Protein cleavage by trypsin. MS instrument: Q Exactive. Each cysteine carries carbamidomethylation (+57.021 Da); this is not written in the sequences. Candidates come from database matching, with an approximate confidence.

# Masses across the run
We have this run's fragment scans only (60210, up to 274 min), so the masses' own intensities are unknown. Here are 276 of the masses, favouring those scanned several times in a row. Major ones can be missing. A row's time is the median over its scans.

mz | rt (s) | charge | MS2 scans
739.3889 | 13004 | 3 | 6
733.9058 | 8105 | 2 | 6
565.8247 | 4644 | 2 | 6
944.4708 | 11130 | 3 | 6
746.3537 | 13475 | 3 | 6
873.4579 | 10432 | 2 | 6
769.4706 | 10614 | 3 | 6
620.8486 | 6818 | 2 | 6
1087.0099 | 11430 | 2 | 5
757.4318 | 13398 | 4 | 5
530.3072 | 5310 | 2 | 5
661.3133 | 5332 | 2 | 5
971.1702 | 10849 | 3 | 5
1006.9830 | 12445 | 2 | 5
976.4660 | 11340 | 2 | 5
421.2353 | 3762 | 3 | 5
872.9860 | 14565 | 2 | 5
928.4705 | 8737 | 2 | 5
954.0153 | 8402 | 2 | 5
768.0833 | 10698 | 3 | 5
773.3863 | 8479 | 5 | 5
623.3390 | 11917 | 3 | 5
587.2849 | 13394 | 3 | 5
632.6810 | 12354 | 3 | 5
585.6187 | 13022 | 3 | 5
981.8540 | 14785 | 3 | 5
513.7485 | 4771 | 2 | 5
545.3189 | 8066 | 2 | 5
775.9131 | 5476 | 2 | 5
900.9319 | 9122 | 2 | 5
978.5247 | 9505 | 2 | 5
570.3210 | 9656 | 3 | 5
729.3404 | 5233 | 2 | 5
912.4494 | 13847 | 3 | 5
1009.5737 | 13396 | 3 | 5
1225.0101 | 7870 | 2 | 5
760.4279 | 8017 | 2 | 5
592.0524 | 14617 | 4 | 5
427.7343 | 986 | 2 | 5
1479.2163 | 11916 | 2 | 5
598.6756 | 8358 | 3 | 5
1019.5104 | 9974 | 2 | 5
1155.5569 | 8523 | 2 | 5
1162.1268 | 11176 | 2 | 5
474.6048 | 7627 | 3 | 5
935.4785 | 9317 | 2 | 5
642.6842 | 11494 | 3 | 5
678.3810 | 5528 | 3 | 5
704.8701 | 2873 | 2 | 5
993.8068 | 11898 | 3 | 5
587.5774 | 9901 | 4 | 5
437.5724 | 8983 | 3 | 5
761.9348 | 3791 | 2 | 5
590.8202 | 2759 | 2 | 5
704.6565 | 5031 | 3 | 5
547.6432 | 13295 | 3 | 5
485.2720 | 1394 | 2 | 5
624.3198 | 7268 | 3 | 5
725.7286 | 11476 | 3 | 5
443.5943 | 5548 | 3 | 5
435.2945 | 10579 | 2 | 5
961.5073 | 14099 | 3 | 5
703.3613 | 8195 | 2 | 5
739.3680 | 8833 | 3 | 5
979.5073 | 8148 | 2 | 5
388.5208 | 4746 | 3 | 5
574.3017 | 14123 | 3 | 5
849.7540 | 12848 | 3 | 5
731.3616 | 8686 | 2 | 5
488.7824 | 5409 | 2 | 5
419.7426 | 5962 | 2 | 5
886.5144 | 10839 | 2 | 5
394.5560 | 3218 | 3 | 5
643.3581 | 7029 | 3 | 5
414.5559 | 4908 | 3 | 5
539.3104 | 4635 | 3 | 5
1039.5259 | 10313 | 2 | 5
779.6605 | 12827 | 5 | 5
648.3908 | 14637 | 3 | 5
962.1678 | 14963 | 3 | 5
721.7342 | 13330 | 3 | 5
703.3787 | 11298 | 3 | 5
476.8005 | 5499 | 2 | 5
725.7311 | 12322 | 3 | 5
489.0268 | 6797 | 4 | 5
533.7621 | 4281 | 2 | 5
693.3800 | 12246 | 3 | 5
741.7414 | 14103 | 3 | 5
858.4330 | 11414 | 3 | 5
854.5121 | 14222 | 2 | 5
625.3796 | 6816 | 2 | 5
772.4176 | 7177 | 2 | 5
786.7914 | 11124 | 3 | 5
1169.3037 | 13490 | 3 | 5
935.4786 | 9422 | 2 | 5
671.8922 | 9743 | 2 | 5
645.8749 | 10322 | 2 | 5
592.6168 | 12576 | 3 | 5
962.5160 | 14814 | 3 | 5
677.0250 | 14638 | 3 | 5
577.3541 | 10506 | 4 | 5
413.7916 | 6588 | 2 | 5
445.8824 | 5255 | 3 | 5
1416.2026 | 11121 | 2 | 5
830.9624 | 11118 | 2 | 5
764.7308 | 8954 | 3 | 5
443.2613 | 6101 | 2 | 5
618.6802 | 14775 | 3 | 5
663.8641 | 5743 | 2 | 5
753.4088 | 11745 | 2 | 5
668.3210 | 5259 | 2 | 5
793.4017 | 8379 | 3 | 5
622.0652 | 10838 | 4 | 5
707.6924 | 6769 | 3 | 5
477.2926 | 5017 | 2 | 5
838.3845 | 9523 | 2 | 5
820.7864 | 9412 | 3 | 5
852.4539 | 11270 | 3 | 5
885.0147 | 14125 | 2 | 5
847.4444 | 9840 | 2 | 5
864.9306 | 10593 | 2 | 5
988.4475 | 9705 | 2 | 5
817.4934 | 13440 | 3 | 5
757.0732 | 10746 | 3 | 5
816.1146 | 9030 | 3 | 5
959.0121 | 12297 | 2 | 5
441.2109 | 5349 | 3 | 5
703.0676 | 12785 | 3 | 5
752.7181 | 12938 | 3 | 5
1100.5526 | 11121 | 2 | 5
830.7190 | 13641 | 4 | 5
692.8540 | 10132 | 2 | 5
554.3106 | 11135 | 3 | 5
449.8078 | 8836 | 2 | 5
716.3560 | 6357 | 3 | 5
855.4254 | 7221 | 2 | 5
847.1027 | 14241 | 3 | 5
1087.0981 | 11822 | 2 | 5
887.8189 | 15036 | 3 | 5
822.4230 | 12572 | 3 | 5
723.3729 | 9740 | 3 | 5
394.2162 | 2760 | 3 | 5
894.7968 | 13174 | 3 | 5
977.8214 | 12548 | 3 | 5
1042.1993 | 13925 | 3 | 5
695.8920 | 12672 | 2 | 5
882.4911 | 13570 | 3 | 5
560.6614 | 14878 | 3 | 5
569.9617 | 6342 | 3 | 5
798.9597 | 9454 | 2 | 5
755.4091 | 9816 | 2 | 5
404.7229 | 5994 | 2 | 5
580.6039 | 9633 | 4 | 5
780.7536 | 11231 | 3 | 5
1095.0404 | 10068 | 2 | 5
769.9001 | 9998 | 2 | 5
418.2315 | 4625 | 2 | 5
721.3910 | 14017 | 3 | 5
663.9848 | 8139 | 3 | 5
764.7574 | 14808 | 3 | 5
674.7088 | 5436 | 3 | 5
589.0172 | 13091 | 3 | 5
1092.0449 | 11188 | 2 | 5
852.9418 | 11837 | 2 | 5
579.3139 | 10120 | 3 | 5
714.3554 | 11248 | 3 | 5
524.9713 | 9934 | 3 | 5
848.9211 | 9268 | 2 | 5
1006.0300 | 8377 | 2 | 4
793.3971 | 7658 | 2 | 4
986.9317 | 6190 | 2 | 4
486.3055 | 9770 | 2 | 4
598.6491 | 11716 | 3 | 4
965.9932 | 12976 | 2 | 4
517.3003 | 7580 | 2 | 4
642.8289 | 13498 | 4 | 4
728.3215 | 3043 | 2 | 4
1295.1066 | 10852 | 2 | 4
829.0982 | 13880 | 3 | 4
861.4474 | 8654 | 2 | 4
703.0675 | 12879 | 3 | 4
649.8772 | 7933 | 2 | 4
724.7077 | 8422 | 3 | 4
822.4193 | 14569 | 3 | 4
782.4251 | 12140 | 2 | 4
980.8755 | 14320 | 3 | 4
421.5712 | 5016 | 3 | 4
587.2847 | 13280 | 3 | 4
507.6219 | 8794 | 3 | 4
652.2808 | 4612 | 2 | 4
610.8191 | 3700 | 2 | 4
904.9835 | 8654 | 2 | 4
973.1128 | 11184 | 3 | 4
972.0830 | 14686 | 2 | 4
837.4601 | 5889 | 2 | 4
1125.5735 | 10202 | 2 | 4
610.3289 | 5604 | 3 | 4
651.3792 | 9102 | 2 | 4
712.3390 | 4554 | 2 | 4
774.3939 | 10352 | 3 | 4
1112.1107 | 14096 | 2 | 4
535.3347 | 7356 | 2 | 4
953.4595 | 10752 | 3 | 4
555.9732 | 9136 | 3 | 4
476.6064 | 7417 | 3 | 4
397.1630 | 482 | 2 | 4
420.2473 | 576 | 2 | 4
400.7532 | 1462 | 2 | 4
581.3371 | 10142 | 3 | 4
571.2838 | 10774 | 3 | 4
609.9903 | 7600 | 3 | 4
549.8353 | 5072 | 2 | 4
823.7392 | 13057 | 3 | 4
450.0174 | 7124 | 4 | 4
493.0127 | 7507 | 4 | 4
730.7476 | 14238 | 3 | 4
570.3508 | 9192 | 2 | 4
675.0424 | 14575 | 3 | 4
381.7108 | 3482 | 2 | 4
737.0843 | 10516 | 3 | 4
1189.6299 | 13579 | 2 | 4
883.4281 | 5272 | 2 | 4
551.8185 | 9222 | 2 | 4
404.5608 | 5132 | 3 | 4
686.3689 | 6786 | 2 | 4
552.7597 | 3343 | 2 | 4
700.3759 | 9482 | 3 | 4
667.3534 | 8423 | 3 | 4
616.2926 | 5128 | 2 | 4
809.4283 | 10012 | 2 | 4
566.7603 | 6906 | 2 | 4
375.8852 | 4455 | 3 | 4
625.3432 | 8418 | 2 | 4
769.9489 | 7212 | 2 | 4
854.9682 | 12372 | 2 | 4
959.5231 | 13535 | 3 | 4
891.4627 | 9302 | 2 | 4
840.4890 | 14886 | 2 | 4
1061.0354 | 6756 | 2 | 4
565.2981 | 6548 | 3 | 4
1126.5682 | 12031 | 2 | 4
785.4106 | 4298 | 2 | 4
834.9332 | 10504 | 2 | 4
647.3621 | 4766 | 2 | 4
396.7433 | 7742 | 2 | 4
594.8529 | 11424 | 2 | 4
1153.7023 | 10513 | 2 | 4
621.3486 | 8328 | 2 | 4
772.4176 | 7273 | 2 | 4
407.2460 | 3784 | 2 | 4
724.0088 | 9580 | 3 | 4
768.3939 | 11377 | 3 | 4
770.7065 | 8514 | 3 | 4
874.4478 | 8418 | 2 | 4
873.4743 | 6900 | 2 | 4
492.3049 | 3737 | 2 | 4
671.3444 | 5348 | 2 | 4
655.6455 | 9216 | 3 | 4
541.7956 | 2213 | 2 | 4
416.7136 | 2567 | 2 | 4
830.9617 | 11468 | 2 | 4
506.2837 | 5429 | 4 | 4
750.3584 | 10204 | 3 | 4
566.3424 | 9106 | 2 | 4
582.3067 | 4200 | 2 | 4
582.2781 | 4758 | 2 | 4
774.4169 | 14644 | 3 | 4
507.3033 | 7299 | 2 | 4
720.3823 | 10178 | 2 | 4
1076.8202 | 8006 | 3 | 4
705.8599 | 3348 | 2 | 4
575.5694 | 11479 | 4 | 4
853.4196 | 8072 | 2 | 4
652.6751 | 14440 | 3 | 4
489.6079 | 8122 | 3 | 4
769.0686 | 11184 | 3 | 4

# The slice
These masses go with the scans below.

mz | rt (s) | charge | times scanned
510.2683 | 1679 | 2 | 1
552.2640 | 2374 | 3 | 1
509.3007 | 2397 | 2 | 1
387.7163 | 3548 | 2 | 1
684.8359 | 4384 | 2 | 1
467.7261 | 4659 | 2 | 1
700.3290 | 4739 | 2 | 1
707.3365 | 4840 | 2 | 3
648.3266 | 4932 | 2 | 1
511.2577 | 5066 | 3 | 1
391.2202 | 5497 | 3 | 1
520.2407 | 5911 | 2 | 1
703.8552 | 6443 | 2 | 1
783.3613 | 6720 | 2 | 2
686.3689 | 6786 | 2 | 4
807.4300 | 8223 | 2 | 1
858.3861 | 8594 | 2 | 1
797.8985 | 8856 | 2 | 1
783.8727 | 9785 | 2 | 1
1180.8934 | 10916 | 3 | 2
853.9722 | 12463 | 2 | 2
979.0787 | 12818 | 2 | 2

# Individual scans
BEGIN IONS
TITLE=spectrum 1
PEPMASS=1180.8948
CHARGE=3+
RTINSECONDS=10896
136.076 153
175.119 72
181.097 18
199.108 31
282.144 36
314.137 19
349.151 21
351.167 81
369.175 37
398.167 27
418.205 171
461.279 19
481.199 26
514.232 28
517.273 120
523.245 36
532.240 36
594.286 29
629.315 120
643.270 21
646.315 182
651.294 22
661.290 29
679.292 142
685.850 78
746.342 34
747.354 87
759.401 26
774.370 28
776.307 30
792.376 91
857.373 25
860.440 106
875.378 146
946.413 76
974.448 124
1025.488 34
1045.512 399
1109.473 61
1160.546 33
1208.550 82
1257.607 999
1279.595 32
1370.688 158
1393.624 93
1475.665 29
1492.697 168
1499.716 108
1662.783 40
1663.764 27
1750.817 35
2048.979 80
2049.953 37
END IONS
Likeliest peptide: VPDTAFDEVAYANVPTTSYELPDGQTIEVGADR (prob. 0.99)
Peak labels: 1257.607 (y12); 646.315 (y6); 418.205 (y4); 1492.697 (b14); 1370.688 (y13); 136.076 (Y immonium); 875.378 (b8); 679.292 (int. PTTSYE); 974.448 (b9); 629.315 (y12^2); 517.273 (y5); 860.440 (y8); 1393.624 (b13); 1208.550 (b11); 2048.979 (y19); 685.850 (y13^2); 175.119 (y1); 1662.783 (y15); 532.240 (int. PDTAF); 746.342 (b7); 1160.546 (y11); 1279.595 (b12); 199.108 (int. PT); 1475.665 (b14-NH3); 1663.764 (y31-H2O^2); 398.167 (int. PDGQ); 759.401 (y7); 857.373 (b8-H2O); 349.151 (int. YAN); 314.137 (int. PDT); 181.097 (y3^2)

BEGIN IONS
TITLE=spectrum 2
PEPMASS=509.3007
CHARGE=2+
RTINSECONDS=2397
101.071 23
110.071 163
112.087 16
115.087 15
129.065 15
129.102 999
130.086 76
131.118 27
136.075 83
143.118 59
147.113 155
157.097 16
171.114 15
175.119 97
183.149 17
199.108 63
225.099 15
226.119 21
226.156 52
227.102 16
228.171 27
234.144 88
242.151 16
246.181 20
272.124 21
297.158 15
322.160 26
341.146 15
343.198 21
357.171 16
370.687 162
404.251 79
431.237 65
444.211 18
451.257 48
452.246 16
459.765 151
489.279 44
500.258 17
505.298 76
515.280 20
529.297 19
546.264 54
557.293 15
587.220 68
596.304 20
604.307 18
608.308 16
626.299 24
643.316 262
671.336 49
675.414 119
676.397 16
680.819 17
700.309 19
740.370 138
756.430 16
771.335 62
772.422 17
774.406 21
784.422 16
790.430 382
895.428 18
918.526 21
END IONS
Likeliest peptide: VKDGLTGLSK (prob. 0.99)
Peak labels: 129.102 (y1-H2O); 790.430 (y8); 147.113 (y1); 459.765 (y9^2); 234.144 (y2); 404.251 (y4); 505.298 (y5); 130.086 (y1-NH3); 451.257 (y9-NH3^2); 228.171 (b2); 343.198 (b3); 918.526 (y9); 772.422 (y8-H2O)

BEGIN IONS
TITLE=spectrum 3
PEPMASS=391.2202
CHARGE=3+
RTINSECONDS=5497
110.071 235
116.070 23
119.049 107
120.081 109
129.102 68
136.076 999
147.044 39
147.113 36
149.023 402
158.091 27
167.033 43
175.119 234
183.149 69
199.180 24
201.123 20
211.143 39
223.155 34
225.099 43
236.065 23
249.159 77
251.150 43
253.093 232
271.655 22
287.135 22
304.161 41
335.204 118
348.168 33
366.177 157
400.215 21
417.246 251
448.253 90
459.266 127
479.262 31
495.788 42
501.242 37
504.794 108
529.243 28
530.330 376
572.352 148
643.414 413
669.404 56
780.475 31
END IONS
Likeliest peptide: YLDHLIIER (prob. 0.99)
Peak labels: 136.076 (Y immonium); 643.414 (y5); 530.330 (y4); 417.246 (y3); 110.071 (H immonium); 175.119 (y1); 253.093 (int. DH); 366.177 (int. LDH); 504.794 (y8^2); 448.253 (y7^2); 249.159 (a2); 225.099 (int. DH-CO); 251.150 (int. HL); 495.788 (y8-H2O^2); 304.161 (y2); 501.242 (a4); 223.155 (int. HL-CO); 479.262 (int. LDHL); 780.475 (y6); 529.243 (b4); 158.091 (y1-NH3); 287.135 (y2-NH3); 400.215 (y3-NH3)

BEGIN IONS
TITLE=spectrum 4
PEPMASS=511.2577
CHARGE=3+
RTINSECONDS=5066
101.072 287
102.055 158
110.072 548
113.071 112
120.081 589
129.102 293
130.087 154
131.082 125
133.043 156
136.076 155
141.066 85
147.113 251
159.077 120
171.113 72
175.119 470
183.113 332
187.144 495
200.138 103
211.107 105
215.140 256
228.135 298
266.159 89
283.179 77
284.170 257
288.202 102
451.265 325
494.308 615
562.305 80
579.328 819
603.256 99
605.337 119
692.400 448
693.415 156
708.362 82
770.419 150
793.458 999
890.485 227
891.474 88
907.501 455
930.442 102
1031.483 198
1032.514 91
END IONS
Likeliest peptide: GTQTITCFEPLHK (prob. 0.98)
Peak labels: 494.308 (y4); 120.081 (F immonium); 110.072 (H immonium); 129.102 (y1-H2O); 101.072 (Q immonium); 284.170 (y2); 147.113 (y1); 1031.483 (y8); 102.055 (E immonium); 133.043 (C(cam) immonium); 130.087 (y1-NH3); 770.419 (y6); 131.082 (a2); 159.077 (b2); 605.337 (y5-H2O); 930.442 (y7); 266.159 (y2-H2O); 141.066 (b2-H2O)
Another precursor seems to contribute: INTLQYIR, 2+, precursor 510.79. Ions: 175.119 (y1); 228.135 (b2); 288.202 (y2); 451.265 (y3); 579.328 (y4); 793.458 (y6); 907.501 (y7)

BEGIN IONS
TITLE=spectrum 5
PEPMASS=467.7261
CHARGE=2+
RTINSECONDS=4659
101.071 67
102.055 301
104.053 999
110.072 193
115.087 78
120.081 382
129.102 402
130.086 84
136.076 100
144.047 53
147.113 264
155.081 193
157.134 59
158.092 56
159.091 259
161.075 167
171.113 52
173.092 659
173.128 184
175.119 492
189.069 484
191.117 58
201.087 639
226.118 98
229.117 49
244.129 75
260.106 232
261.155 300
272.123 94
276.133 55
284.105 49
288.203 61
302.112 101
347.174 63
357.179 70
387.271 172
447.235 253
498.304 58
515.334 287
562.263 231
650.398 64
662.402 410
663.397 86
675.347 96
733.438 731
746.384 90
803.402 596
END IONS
Likeliest peptide: MGALDWNK (prob. 0.99)
Peak labels: 104.053 (M immonium); 803.402 (y7); 189.069 (b2); 129.102 (y1-H2O); 261.155 (y2); 147.113 (y1); 159.091 (W immonium); 447.235 (y3); 260.106 (b3); 562.263 (y4); 161.075 (a2); 675.347 (y5); 746.384 (y6); 130.086 (y1-NH3); 244.129 (y2-NH3); 357.179 (int. GALD)

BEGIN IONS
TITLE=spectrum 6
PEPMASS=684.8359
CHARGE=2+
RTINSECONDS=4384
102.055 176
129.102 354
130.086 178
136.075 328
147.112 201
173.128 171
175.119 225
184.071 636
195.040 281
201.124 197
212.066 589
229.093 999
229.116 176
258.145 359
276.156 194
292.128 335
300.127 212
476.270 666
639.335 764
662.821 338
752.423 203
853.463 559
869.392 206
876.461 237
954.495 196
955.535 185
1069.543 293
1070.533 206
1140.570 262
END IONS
Likeliest peptide: no peptide assigned

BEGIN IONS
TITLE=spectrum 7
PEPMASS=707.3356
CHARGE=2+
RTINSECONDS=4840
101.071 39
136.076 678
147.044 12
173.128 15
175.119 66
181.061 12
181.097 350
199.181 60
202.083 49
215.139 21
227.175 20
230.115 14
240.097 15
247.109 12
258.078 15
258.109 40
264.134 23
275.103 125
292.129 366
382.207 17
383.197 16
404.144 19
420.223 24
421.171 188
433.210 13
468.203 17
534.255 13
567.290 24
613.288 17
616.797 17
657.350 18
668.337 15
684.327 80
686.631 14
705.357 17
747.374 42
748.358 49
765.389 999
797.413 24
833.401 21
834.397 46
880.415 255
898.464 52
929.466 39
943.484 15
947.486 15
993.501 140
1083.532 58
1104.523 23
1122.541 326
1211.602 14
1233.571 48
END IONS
Likeliest peptide: no reliable match

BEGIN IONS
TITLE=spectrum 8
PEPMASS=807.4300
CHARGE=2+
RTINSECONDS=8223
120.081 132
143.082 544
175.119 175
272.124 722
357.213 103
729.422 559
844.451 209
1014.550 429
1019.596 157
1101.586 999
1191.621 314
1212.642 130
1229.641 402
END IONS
Likeliest peptide: AAEIQSGIDGAEALIR (prob. 0.99)
Peak labels: 1101.586 (y11); 272.124 (b3); 729.422 (y7); 143.082 (b2); 1014.550 (y10); 1229.641 (y12); 844.451 (y8); 175.119 (y1); 1212.642 (y12-NH3)

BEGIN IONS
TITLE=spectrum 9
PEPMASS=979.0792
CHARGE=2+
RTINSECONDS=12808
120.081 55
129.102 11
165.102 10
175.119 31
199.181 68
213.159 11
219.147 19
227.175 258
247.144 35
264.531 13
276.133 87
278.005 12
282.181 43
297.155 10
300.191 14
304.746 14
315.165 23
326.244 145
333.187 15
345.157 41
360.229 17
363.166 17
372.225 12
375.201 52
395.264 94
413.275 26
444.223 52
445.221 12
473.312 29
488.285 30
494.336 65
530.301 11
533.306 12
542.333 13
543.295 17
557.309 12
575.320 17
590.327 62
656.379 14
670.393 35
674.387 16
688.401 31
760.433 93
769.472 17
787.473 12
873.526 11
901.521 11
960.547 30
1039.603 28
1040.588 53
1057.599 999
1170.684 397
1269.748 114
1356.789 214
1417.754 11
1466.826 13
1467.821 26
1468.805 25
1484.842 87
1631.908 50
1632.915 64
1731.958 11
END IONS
Likeliest peptide: none found

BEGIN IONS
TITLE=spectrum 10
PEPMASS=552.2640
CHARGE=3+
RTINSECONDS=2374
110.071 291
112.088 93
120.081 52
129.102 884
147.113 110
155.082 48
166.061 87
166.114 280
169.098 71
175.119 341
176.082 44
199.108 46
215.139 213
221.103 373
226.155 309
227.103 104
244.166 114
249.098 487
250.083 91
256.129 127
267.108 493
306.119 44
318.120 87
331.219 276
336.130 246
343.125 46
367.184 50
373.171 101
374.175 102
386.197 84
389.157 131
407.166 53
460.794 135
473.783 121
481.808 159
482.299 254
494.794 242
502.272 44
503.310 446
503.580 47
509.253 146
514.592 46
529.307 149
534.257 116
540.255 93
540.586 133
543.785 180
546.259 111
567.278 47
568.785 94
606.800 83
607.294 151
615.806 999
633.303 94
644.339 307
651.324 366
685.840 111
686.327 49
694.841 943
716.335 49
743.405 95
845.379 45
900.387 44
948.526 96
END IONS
Likeliest peptide: EHSAPASLEEASDRR (prob. 0.99)
Peak labels: 615.806 (y11^2); 694.841 (y13^2); 267.108 (b2); 249.098 (b2-H2O); 651.324 (y12^2); 175.119 (y1); 110.071 (H immonium); 166.114 (y2^2); 331.219 (y2); 336.130 (b3-H2O); 607.294 (y11-NH3^2); 256.129 (int. SAP); 546.259 (p-H2O^3); 685.840 (y13-H2O^2); 112.088 (R-NH3 immonium); 606.800 (y11-H2O^2); 169.098 (int. AP); 407.166 (b4-H2O); 367.184 (y6^2); 716.335 (y6-NH3); 686.327 (y13-NH3^2); 567.278 (y10^2); 845.379 (y7-NH3)

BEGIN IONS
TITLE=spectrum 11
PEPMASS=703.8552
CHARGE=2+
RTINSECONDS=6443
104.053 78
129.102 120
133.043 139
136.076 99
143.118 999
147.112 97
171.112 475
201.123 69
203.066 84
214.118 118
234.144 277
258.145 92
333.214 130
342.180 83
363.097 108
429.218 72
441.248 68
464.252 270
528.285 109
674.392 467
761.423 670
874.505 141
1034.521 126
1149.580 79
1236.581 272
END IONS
Likeliest peptide: AVSDCLSPLMVSK (prob. 0.99)
Peak labels: 143.118 (a2); 761.423 (y7); 171.112 (b2); 674.392 (y6); 234.144 (y2); 1236.581 (y11); 464.252 (y4); 874.505 (y8); 133.043 (C(cam) immonium); 333.214 (y3); 129.102 (y1-H2O); 528.285 (int. PLMVS); 363.097 (int. SDC); 147.112 (y1); 258.145 (b3); 203.066 (int. SD); 104.053 (M immonium); 429.218 (int. SPLM); 201.123 (int. LS)

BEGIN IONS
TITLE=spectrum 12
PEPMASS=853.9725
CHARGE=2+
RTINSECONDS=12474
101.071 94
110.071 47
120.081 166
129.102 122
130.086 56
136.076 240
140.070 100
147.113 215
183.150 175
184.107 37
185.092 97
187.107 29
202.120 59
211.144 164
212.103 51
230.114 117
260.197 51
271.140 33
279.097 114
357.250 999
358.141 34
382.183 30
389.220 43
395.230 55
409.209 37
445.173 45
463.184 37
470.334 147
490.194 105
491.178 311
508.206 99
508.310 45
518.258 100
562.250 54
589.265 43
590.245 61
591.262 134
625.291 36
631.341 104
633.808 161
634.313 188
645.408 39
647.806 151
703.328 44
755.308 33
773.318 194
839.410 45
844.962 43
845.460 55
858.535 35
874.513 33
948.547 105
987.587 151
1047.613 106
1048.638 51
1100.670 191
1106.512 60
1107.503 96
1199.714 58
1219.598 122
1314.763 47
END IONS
Likeliest peptide: no reliable match

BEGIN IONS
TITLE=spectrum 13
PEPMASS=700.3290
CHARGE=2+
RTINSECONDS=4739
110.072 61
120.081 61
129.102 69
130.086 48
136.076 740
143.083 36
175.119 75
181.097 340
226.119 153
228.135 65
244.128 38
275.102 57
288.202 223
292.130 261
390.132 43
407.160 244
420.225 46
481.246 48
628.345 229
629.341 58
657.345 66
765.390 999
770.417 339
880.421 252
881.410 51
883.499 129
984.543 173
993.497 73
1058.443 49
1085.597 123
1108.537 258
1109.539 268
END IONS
Likeliest peptide: YQDIDPTFSGTR (prob. 0.98)
Peak labels: 765.390 (y7); 136.076 (Y immonium); 1109.539 (y10 13C); 292.130 (b2); 1108.537 (y10); 880.421 (y8); 407.160 (b3); 175.119 (y1); 993.497 (y9); 120.081 (F immonium); 275.102 (b2-NH3); 420.225 (y4); 390.132 (b3-NH3)

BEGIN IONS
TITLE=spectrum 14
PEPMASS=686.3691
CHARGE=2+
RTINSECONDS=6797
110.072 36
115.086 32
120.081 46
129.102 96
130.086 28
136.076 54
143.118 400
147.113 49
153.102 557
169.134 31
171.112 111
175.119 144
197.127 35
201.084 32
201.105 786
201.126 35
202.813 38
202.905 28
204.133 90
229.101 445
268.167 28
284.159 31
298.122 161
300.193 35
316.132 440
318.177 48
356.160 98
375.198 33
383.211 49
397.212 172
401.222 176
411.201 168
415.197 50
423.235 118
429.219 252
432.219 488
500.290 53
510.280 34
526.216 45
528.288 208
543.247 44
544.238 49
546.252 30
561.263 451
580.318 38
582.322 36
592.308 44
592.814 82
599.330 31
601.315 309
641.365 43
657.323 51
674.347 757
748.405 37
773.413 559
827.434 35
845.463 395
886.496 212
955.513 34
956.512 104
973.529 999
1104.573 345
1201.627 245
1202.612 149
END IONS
Likeliest peptide: AVPMSLVLEGGNGK (prob. 0.99)
Peak labels: 973.529 (y10); 201.105 (int. PM-CO); 674.347 (y7); 773.413 (y8); 153.102 (b2-H2O); 432.219 (y5); 561.263 (y6); 229.101 (int. PM); 316.132 (int. PMS); 143.118 (a2); 1104.573 (y11); 601.315 (y12^2); 429.219 (int. PMSL); 1201.627 (y12); 886.496 (y9); 528.288 (int. PMSLV); 298.122 (int. PMS-H2O); 171.112 (b2); 956.512 (y10-NH3); 129.102 (y1-H2O); 204.133 (y2); 657.323 (y7-NH3); 415.197 (y5-NH3); 544.238 (y6-NH3); 147.113 (y1); 318.177 (y3); 543.247 (y6-H2O); 592.308 (y12-H2O^2); 641.365 (int. PMSLVL); 300.193 (int. SLV); 197.127 (int. VP); 955.513 (y10-H2O); 375.198 (y4); 599.330 (b6); 169.134 (int. VP-CO); 268.167 (b3); 130.086 (y1-NH3)

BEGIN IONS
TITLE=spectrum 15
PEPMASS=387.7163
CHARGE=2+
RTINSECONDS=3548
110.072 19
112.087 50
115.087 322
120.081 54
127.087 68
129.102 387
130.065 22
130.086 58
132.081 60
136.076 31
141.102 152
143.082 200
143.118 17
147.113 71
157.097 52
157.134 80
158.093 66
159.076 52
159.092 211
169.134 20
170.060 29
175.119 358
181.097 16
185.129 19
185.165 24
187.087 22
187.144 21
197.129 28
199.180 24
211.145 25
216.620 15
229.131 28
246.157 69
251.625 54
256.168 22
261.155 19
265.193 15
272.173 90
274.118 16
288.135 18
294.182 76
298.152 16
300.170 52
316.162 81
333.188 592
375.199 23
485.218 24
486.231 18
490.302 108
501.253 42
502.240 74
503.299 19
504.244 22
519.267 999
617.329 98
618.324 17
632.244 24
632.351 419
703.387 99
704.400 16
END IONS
Likeliest peptide: AALWSAR (prob. 0.99)
Peak labels: 519.267 (y4); 333.188 (y3); 632.351 (y5); 175.119 (y1); 115.087 (a2); 159.092 (W immonium); 143.082 (b2); 703.387 (y6); 316.162 (y3-NH3); 157.134 (int. AL-CO); 502.240 (y4-NH3); 246.157 (y2); 158.093 (y1-NH3); 251.625 (y4-NH3^2); 300.170 (int. LW); 159.076 (int. SA); 112.087 (R-NH3 immonium); 501.253 (y4-H2O); 229.131 (y2-NH3); 256.168 (b3); 185.129 (int. AL); 274.118 (int. WS)

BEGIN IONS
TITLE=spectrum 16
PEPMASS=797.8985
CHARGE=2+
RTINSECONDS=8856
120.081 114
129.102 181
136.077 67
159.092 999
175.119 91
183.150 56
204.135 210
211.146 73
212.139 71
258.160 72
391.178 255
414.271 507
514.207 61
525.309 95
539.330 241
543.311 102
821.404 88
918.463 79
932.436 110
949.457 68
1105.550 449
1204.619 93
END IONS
Likeliest peptide: GFWVGVQYDEPLGK (prob. 0.99)
Peak labels: 159.092 (W immonium); 414.271 (y4); 1105.550 (y10); 391.178 (b3); 204.135 (y2); 129.102 (y1-H2O); 120.081 (F immonium); 932.436 (y8-NH3); 543.311 (y5); 525.309 (y5-H2O); 1204.619 (y11); 821.404 (y7); 211.146 (int. PL); 949.457 (y8); 136.077 (Y immonium); 183.150 (int. PL-CO)

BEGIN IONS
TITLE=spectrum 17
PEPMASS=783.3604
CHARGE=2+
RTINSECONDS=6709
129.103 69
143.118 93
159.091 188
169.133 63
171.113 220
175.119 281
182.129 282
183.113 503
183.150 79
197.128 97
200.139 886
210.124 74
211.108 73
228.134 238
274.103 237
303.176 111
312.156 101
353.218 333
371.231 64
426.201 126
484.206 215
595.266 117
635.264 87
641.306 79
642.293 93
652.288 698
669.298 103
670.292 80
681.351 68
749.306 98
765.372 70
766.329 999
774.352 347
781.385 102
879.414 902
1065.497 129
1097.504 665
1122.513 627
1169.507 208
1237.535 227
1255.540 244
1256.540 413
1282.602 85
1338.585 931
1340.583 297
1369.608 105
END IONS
Likeliest peptide: unknown

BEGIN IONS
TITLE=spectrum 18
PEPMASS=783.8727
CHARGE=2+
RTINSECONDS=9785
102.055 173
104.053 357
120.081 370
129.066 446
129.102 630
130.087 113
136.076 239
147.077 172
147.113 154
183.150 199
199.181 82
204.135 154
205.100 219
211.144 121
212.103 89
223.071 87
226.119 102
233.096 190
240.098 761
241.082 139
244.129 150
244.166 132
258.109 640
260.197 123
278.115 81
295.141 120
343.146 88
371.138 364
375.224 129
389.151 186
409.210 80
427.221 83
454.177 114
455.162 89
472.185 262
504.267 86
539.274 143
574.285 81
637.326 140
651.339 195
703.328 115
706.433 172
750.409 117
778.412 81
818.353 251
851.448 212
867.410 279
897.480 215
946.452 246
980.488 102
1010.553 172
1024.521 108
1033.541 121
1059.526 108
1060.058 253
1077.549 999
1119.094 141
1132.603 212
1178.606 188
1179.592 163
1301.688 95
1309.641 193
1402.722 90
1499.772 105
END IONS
Likeliest peptide: not identified

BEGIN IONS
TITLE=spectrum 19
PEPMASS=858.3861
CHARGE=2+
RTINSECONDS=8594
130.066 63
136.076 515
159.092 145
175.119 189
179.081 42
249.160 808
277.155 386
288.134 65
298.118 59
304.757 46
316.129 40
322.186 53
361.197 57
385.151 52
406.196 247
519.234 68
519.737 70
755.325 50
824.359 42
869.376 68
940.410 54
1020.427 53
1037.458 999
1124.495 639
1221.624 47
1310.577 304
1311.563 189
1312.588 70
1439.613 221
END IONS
Likeliest peptide: YIEWSPANCYAWR (prob. 0.99)
Peak labels: 1037.458 (y8); 249.160 (a2); 1124.495 (y9); 136.076 (Y immonium); 277.155 (b2); 1310.577 (y10); 406.196 (b3); 1439.613 (y11); 175.119 (y1); 159.092 (W immonium); 519.737 (y8^2 13C); 869.376 (y6); 519.234 (y8^2); 288.134 (int. EW-CO); 298.118 (int. EW-H2O); 361.197 (y2); 940.410 (y7); 1020.427 (y8-NH3); 755.325 (y5); 316.129 (int. EW)

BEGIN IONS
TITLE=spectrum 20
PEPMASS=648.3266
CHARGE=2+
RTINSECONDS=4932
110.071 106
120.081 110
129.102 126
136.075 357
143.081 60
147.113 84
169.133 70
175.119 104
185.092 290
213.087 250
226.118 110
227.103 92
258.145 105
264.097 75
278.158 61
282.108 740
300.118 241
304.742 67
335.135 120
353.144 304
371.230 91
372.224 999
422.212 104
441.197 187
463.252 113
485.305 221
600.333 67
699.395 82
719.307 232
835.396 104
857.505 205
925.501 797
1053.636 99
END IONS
Likeliest peptide: DPSAPEVDLPGAK (prob. 0.99)
Peak labels: 372.224 (y4); 925.501 (y9); 282.108 (b3-H2O); 353.144 (b4-H2O); 185.092 (a2); 213.087 (b2); 300.118 (b3); 485.305 (y5); 441.197 (int. PEVD); 129.102 (y1-H2O); 463.252 (y9^2); 226.118 (int. PGA); 258.145 (y3-NH3); 227.103 (int. PE); 147.113 (y1); 699.395 (y7); 600.333 (y6)

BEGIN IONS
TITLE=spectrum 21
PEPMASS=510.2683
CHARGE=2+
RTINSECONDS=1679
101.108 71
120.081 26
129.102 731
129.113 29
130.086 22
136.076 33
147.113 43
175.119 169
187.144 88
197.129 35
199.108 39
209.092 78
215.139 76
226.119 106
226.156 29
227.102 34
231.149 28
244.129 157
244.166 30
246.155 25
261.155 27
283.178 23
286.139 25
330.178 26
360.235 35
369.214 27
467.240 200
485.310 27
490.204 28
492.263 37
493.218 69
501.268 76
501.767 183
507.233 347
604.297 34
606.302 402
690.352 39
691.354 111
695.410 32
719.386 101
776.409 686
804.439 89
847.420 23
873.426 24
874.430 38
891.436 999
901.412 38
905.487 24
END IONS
Likeliest peptide: KDGLVCTAR (prob. 0.99)
Peak labels: 891.436 (y8); 776.409 (y7); 606.302 (y5); 507.233 (y4); 175.119 (y1); 244.129 (b2); 226.119 (b2-H2O); 719.386 (y6); 501.268 (p-H2O^2); 101.108 (a1); 199.108 (b4-NH3^2); 227.102 (b2-NH3); 129.113 (R immonium); 490.204 (y4-NH3); 330.178 (y3-NH3); 286.139 (int. DGL); 246.155 (y2); 873.426 (y8-H2O)

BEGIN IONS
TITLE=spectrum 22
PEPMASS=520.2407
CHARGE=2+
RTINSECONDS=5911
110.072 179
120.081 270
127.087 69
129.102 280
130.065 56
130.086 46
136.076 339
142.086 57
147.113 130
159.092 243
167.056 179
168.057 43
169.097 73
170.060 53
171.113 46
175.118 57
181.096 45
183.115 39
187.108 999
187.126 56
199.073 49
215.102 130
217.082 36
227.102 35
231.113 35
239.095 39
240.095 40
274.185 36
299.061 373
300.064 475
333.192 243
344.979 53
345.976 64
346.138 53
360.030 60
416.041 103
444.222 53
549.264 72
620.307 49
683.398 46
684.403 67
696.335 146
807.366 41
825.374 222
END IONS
Likeliest peptide: DVEFSEWK (prob. 0.99)
Peak labels: 187.108 (a2); 129.102 (y1-H2O); 120.081 (F immonium); 159.092 (W immonium); 333.192 (y2); 825.374 (y6); 696.335 (y5); 147.113 (y1); 215.102 (b2); 549.264 (y4); 444.222 (y3-H2O); 199.073 (int. SE-H2O); 130.086 (y1-NH3); 807.366 (y6-H2O); 217.082 (int. SE)

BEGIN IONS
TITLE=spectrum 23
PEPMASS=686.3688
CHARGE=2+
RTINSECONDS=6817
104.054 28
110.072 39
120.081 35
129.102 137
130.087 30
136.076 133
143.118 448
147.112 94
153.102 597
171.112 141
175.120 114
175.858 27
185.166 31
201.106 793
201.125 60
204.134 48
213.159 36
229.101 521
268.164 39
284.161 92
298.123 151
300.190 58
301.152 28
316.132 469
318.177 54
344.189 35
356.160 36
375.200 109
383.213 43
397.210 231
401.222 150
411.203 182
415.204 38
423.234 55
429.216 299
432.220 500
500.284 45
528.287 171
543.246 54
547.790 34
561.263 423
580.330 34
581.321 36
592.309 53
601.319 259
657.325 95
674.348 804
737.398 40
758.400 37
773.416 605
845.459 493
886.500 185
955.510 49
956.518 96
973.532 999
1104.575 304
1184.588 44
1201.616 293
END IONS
The same precursor as scan 14 and at about the same time. Shared peaks include scan 14's y6, y7, y8, y9, y10, y11, y12 and y12^2.
Likeliest peptide: AVPMSLVLEGGNGK (prob. 0.99)
Peak labels: 973.532 (y10); 674.348 (y7); 201.106 (int. PM-CO); 773.416 (y8); 153.102 (b2-H2O); 229.101 (int. PM); 432.220 (y5); 316.132 (int. PMS); 143.118 (a2); 561.263 (y6); 1104.575 (y11); 429.216 (int. PMSL); 1201.616 (y12); 601.319 (y12^2); 886.500 (y9); 528.287 (int. PMSLV); 298.123 (int. PMS-H2O); 171.112 (b2); 129.102 (y1-H2O); 375.200 (y4); 657.325 (y7-NH3); 147.112 (y1); 201.125 (int. SL); 300.190 (int. SLV); 543.246 (y6-H2O); 318.177 (y3); 592.309 (y12-H2O^2); 955.510 (y10-H2O); 204.134 (y2); 1184.588 (y12-NH3); 268.164 (b3); 415.204 (int. VPMS); 213.159 (int. LV); 185.166 (int. LV-CO); 130.087 (y1-NH3); 301.152 (y3-NH3); 104.054 (M immonium)

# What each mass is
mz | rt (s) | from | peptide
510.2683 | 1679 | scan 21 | KDGLVCTAR
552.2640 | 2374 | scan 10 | EHSAPASLEEASDRR
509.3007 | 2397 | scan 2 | VKDGLTGLSK
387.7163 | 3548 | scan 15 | AALWSAR
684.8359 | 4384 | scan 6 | no label
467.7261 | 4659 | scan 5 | MGALDWNK
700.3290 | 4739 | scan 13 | YQDIDPTFSGTR
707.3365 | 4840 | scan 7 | no label
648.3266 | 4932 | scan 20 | DPSAPEVDLPGAK
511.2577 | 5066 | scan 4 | GTQTITCFEPLHK
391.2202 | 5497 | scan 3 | YLDHLIIER
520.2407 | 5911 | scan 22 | DVEFSEWK
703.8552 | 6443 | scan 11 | AVSDCLSPLMVSK
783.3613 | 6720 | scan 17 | no label
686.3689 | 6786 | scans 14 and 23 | AVPMSLVLEGGNGK
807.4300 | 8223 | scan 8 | AAEIQSGIDGAEALIR
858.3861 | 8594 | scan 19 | YIEWSPANCYAWR
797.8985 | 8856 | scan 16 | GFWVGVQYDEPLGK
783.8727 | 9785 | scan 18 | no label
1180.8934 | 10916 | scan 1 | VPDTAFDEVAYANVPTTSYELPDGQTIEVGADR
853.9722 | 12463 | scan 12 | no label
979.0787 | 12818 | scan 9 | no label